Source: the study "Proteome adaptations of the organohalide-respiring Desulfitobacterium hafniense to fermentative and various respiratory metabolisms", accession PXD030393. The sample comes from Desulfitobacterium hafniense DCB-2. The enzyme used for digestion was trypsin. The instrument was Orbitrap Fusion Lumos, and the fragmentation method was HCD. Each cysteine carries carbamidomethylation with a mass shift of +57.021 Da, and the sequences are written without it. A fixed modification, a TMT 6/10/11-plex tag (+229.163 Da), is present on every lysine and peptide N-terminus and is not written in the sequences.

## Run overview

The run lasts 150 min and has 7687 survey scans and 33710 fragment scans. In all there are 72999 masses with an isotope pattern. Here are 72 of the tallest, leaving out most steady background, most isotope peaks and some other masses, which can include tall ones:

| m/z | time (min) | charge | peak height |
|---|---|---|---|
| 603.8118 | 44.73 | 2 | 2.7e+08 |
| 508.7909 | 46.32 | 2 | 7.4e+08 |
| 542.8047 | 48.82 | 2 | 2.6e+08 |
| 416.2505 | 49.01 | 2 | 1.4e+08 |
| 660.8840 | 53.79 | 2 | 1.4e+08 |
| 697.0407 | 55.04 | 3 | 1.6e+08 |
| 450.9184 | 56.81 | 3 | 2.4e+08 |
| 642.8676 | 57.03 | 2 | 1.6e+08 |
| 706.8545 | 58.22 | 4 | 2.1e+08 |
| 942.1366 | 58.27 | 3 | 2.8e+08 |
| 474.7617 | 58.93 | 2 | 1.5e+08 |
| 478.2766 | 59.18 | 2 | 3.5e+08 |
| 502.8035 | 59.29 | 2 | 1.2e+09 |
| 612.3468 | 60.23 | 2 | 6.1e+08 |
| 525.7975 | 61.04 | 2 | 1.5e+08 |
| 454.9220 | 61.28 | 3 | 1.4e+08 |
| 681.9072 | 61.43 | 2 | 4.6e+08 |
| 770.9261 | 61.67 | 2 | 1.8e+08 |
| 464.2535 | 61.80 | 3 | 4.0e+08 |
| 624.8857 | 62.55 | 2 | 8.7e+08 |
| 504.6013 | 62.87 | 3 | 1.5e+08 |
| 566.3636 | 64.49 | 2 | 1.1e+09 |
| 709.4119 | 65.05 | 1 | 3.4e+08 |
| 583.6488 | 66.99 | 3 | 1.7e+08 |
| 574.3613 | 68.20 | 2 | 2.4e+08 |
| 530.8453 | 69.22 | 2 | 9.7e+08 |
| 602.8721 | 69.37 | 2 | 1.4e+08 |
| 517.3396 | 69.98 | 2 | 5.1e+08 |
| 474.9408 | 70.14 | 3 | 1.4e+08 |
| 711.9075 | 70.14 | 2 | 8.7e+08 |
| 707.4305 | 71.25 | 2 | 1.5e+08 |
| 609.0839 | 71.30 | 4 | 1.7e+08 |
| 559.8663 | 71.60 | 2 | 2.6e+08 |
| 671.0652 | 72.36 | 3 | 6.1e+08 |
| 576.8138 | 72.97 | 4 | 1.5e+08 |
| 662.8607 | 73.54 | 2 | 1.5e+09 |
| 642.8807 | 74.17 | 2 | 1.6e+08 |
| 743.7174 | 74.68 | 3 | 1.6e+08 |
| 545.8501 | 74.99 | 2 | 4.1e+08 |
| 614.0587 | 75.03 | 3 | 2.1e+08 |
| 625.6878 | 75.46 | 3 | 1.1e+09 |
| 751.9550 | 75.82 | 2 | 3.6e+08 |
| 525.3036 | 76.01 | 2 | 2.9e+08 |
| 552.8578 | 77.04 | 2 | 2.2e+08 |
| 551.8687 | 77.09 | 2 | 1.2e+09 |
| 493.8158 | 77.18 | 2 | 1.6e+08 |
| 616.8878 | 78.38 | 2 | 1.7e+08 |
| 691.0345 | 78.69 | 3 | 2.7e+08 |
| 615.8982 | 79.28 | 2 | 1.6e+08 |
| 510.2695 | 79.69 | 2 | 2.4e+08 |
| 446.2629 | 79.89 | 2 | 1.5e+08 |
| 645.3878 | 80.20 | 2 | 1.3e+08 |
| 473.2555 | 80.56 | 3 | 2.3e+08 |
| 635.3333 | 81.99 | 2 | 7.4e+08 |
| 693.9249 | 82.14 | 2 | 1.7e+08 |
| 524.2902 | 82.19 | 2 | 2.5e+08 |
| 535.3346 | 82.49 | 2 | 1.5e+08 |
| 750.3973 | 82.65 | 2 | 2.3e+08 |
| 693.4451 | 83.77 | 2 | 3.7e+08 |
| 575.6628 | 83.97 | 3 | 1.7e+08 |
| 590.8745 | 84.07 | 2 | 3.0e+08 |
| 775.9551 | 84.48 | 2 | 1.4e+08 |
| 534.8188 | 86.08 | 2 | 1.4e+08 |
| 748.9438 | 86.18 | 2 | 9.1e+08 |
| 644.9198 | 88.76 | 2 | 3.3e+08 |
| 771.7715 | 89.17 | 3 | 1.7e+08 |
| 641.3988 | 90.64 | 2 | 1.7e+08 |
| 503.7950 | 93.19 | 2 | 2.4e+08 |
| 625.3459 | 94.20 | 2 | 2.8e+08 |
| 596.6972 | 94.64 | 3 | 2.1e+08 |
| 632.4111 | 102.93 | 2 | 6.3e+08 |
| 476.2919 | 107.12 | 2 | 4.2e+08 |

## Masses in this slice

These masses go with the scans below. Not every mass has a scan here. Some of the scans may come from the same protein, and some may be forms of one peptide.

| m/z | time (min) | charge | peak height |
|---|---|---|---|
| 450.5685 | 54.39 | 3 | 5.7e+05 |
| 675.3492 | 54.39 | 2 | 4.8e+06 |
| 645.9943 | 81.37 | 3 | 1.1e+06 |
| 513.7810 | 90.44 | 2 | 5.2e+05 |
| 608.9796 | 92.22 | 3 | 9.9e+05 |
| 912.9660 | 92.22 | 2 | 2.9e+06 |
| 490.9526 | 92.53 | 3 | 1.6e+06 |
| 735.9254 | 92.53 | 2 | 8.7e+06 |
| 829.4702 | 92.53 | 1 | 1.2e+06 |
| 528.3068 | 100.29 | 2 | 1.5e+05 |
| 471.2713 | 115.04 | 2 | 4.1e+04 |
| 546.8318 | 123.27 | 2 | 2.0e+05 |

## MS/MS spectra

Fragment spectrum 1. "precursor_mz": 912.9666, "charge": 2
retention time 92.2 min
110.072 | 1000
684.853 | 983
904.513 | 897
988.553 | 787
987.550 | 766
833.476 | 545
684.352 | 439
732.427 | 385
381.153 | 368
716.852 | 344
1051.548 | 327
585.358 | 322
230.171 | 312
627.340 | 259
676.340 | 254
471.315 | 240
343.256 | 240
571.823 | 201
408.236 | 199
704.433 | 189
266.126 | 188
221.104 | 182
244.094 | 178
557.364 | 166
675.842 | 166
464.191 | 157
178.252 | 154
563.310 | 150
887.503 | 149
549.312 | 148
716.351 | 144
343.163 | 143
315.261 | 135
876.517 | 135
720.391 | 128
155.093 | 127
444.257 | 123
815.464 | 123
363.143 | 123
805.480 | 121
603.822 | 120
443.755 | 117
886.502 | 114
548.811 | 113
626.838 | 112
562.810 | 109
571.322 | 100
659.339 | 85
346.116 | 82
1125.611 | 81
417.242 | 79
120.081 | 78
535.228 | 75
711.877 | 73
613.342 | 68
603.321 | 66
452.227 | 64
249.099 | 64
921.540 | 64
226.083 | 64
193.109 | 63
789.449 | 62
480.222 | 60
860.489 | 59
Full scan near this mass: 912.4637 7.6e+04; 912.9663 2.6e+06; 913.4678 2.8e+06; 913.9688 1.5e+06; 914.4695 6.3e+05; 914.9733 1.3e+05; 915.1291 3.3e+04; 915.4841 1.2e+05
Peak labels:
mz,ion
110.072,imm H
904.513,b_6
988.553,b_7-CH4SO+i
987.550,b_7-CH4SO
833.476,b_5
732.427,b_4
381.153,int(HQD)
1051.548,b_7
585.358,b_3
230.171,cleaved tag
471.315,b_2
343.256,b_1
704.433,a_4
557.364,a_3
716.351,b_10²⁺
343.163,int(QDV)
315.261,a_1
876.517,a_6
815.464,b_5-H2O
805.480,a_5
886.502,b_6-H2O
120.081,imm F
480.222,int(HQDV)
Peptide: LQNFTAM(ox)HQDVLY [near certain]
Protein: 2-succinyl-5-enolpyruvyl-6-hydroxy-3-cyclohexene-1-carboxylate synthase (menD, B8FTY8)

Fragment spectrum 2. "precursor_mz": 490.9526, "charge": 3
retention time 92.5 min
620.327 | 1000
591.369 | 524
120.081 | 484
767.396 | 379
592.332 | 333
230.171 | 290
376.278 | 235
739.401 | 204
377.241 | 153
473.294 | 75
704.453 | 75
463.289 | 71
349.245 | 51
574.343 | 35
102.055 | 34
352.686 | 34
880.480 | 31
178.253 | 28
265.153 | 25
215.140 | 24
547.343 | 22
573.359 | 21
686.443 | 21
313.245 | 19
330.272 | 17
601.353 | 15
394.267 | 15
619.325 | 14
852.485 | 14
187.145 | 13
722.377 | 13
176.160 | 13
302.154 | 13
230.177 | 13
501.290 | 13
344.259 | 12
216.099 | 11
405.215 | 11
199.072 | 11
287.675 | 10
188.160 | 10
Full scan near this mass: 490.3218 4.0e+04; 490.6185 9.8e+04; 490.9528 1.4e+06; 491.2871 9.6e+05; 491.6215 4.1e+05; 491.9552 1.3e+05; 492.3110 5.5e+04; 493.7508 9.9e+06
Peak labels:
mz,ion
620.327,b_3
591.369,y_3
120.081,imm F
767.396,b_4
592.332,a_3
230.171,cleaved tag
376.278,y_1
739.401,a_4
377.241,b_1
473.294,y_2-NH3
704.453,y_4
463.289,a_2
349.245,a_1
574.343,y_3-NH3
102.055,imm E
880.480,b_5
215.140,int(IT)
573.359,y_3-H2O
686.443,y_4-H2O
852.485,a_5
187.145,int(IT-CO)
216.099,int(TN)
287.675,y_3-NH3²⁺
Peptide: FNEFITNK [near certain]
Protein: 6,7-dimethyl-8-ribityllumazine synthase (ribH, B8FXB6)

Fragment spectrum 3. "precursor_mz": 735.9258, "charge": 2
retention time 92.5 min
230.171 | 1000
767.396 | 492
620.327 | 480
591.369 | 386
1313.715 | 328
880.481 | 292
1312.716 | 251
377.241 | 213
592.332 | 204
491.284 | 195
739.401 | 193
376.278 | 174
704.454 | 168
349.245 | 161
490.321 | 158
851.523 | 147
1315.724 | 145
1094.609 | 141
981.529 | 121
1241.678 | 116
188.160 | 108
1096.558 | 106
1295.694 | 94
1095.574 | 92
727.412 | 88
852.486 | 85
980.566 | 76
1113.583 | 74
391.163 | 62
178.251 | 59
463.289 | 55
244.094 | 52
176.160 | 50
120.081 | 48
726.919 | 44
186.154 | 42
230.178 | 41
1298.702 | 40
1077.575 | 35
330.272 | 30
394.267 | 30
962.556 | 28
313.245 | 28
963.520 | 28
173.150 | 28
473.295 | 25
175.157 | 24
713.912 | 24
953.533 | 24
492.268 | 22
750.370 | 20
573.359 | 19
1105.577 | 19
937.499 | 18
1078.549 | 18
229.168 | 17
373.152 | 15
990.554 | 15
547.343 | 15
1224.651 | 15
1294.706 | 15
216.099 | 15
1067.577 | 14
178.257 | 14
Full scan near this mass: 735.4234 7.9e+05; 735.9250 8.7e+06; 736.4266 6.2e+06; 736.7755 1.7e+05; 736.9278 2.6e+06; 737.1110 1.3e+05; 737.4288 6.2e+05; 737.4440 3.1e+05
The same neutral mass as scan 2, at another charge and at about the same time. Recurring here: that scan's b_1, b_3, b_4, b_5, y_1, y_3 and y_4.
Peak labels:
mz,ion
230.171,cleaved tag
767.396,b_4
620.327,b_3
591.369,y_3
880.481,b_5
377.241,b_1
592.332,a_3
491.284,b_2
739.401,a_4
376.278,y_1
704.454,y_4
349.245,a_1
490.321,y_2
851.523,y_5
1094.609,y_7
981.529,b_6
1095.574,b_7
727.412,prec-NH3²⁺
852.486,a_5
980.566,y_6
391.163,int(NEF)
463.289,a_2
244.094,int(NE)
120.081,imm F
726.919,prec-H2O²⁺
962.556,y_6-H2O
963.520,b_6-H2O
473.295,y_2-NH3
953.533,a_6
750.370,b_4-NH3
573.359,y_3-H2O
1078.549,b_7-NH3
373.152,int(NEF-H2O)
216.099,int(TN)
1067.577,a_7
Peptide: FNEFITNK [near certain]
Protein: 6,7-dimethyl-8-ribityllumazine synthase (ribH, B8FXB6)

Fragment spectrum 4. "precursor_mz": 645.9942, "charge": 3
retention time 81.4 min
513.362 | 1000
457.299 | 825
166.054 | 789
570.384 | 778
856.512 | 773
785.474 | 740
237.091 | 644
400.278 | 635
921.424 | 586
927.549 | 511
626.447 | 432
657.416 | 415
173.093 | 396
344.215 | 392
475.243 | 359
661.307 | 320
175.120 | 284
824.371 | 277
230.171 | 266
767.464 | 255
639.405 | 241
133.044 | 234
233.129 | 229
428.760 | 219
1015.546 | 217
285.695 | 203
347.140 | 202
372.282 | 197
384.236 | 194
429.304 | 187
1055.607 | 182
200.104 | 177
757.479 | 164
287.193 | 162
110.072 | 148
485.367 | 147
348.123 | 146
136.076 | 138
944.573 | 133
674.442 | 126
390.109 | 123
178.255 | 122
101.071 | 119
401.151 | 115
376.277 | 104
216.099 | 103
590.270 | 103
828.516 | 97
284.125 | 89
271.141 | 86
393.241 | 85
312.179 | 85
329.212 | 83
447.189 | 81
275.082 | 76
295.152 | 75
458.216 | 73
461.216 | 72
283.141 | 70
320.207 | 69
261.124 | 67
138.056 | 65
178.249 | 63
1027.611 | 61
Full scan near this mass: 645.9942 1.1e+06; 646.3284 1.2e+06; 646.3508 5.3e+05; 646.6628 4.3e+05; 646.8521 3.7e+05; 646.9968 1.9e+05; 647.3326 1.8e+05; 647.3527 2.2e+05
Peak labels:
mz,ion
513.362,b_3
400.278,b_2
921.424,y_7
626.447,b_4
475.243,y_3
661.307,y_5
175.120,y_1
824.371,y_6
230.171,cleaved tag
133.044,imm C(cam)
1015.546,b_8
372.282,a_2
287.193,b_1
110.072,imm H
485.367,a_3
136.076,imm Y
390.109,int(CGGD)
590.270,y_4
312.179,y_2
447.189,int(DPYA)
275.082,int(CGG)
295.152,y_2-NH3
458.216,y_3-NH3
461.216,y_7²⁺
Peptide: GIIICGGDPYADYHR [near certain]
Protein: 2-succinyl-5-enolpyruvyl-6-hydroxy-3-cyclohexene-1-carboxylate synthase (menD, B8FTY8)

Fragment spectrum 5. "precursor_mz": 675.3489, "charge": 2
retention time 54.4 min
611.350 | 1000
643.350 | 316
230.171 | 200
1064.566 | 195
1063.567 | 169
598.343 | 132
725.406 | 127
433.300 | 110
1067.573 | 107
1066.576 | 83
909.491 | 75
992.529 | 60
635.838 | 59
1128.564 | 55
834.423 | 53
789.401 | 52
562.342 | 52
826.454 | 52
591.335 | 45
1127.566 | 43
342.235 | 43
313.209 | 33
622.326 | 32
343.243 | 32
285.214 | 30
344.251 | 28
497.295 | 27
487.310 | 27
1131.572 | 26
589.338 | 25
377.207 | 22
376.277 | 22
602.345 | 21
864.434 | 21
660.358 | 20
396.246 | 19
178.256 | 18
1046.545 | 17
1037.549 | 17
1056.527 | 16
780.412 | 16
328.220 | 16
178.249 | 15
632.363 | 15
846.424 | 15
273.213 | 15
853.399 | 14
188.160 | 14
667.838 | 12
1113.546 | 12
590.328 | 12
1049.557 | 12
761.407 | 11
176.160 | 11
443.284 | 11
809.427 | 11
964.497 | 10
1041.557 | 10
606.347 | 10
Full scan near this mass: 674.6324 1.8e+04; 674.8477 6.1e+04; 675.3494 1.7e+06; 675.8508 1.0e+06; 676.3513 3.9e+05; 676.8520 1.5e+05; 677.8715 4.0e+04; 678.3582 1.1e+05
Peak labels:
mz,ion
643.350,prec-CH4SO²⁺
230.171,cleaved tag
725.406,y_4
433.300,y_2
909.491,y_6-CH4SO
562.342,y_3
826.454,y_5
377.207,b_1
376.277,y_1
853.399,b_5-CH4SO
809.427,y_5-NH3
Peptide: M(ox)M(ox)TYEGK [very likely]
Protein: 6,7-dimethyl-8-ribityllumazine synthase (ribH, B8FXB6)

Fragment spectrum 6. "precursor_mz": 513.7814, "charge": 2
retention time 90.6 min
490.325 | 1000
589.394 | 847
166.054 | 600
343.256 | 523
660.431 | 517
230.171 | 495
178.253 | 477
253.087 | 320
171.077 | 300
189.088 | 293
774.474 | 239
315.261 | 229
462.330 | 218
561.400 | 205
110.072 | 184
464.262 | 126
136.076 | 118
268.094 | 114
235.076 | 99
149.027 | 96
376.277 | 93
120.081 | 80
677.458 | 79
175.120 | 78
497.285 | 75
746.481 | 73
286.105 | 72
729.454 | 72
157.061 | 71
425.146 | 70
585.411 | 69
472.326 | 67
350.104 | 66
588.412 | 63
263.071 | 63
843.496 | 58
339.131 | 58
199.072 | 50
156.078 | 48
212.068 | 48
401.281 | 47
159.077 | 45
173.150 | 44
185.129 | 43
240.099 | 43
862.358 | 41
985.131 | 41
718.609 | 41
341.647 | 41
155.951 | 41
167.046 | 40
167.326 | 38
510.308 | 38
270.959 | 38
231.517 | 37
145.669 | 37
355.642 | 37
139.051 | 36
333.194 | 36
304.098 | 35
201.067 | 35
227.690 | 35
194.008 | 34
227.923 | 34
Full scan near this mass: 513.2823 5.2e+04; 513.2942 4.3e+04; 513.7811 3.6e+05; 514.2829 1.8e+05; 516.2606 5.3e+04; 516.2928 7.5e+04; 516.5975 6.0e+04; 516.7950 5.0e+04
Peak labels:
mz,ion
490.325,b_2
589.394,b_3
166.054,y_1
343.256,b_1
660.431,b_4
230.171,cleaved tag
253.087,y_2
189.088,y_2-CH4SO
774.474,b_5
315.261,a_1
462.330,a_2
561.400,a_3
235.076,y_2-H2O
120.081,imm F
746.481,a_5
350.104,y_3-NH3
843.496,b_6-H2O
Peptide: LFVANSM(ox) [near certain]
Protein: 2-succinyl-5-enolpyruvyl-6-hydroxy-3-cyclohexene-1-carboxylate synthase (menD, B8FTY8)

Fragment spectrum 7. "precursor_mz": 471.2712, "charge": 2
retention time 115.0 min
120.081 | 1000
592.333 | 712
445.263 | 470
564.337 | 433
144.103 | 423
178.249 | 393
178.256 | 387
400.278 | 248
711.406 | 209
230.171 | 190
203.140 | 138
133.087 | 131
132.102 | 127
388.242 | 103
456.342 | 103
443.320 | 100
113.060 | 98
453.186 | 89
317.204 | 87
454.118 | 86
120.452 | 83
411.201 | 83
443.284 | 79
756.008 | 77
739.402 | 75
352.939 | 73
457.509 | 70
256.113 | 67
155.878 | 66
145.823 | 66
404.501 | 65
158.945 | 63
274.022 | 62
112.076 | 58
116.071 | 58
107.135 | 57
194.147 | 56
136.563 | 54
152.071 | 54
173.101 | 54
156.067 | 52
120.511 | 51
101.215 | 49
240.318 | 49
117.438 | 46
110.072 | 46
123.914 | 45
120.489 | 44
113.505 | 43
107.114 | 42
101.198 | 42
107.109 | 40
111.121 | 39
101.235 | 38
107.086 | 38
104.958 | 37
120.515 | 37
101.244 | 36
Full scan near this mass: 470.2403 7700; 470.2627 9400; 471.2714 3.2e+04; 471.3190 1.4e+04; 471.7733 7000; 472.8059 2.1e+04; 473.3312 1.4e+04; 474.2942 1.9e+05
Peak labels:
mz,ion
120.081,imm F
592.333,b_4
445.263,b_3
564.337,a_4
711.406,a_5
230.171,cleaved tag
203.140,y_2
132.102,y_1
388.242,b_2
317.204,b_1
739.402,b_5
Peptide: SAGFFAL [near certain]
Protein: 2-succinyl-5-enolpyruvyl-6-hydroxy-3-cyclohexene-1-carboxylate synthase (menD, B8FTY8)

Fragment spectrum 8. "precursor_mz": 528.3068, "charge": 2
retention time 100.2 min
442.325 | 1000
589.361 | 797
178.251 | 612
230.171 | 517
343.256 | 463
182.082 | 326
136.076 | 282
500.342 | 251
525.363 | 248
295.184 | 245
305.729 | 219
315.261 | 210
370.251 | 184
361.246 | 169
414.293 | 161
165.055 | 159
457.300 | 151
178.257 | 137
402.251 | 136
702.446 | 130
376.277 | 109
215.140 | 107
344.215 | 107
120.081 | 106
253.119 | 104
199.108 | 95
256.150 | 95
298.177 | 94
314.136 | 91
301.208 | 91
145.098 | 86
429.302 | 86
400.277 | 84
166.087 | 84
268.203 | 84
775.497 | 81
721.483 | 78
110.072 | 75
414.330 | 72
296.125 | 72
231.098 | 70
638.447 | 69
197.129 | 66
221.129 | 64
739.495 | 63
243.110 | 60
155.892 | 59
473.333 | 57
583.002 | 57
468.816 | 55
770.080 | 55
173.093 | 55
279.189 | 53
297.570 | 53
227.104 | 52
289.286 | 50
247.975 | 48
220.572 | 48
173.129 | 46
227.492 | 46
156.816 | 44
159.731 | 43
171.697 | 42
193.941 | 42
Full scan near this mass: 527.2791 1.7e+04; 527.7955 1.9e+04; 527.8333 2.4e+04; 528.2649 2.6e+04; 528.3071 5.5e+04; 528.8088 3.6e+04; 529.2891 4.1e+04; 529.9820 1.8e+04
Peak labels:
mz,ion
442.325,b_2
589.361,b_3
230.171,cleaved tag
343.256,b_1
182.082,y_1
136.076,imm Y
525.363,b_3-CH4SO
315.261,a_1
702.446,b_4
253.119,y_2
414.330,a_2
638.447,b_4-CH4SO
739.495,b_5-CH4SO
Peptide: IVM(ox)ITAY [near certain]
Protein: 3-methyl-2-oxobutanoate hydroxymethyltransferase (panB, B8G1S3)

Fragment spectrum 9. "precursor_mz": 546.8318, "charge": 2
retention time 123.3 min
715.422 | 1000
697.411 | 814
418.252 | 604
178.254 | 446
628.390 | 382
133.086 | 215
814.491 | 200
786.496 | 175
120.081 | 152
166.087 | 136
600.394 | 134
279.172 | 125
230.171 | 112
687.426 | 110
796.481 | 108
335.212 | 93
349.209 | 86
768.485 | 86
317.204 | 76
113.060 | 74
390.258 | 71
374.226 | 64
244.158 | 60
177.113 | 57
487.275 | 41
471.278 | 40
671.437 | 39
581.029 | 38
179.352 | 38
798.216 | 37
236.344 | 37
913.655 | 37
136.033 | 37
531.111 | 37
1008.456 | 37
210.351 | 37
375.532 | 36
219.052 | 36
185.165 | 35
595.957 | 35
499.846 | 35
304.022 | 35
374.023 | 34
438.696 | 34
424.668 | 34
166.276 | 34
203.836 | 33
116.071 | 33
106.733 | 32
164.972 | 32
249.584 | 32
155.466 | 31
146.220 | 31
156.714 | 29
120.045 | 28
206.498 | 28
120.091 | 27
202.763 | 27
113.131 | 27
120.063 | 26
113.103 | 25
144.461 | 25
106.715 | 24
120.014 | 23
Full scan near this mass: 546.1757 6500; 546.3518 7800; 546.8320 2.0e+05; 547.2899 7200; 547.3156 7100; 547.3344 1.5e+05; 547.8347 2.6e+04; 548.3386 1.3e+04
Peak labels:
mz,ion
715.422,b_5
697.411,b_5-H2O
418.252,b_2
628.390,b_4
814.491,b_6
786.496,a_6
120.081,imm F
166.087,y_1
600.394,a_4
279.172,y_2
230.171,cleaved tag
687.426,a_5
796.481,b_6-H2O
317.204,b_1
390.258,a_2
Peptide: STPLSVLF [near certain]
Protein: 2-succinyl-5-enolpyruvyl-6-hydroxy-3-cyclohexene-1-carboxylate synthase (menD, B8FTY8)

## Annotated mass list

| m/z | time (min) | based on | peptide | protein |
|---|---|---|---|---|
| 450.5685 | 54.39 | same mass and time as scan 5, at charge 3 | M(ox)M(ox)TYEGK | ribH |
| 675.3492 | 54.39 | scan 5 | M(ox)M(ox)TYEGK | ribH |
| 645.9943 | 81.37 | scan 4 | GIIICGGDPYADYHR | menD |
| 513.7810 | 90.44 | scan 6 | LFVANSM(ox) | menD |
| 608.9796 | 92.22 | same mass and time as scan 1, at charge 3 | LQNFTAM(ox)HQDVLY | menD |
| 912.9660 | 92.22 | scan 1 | LQNFTAM(ox)HQDVLY | menD |
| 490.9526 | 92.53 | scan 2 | FNEFITNK | ribH |
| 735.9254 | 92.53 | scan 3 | FNEFITNK | ribH |
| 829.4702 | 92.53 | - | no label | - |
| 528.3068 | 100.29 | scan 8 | IVM(ox)ITAY | panB |
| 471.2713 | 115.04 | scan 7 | SAGFFAL | menD |
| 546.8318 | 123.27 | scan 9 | STPLSVLF | menD |

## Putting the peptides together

- Scans 1, 4, 6, 7 and 9: 5 peptides of 2-succinyl-5-enolpyruvyl-6-hydroxy-3-cyclohexene-1-carboxylate synthase (menD, B8FTY8). These scans cover residues 28-35, 50-56, 210-224, 287-299 and 382-388 of its 550 residues.
- Scans 2, 3 and 5: 2 peptides of 6,7-dimethyl-8-ribityllumazine synthase (ribH, B8FXB6). These scans cover residues 1-7 and 22-29 of its 154 residues.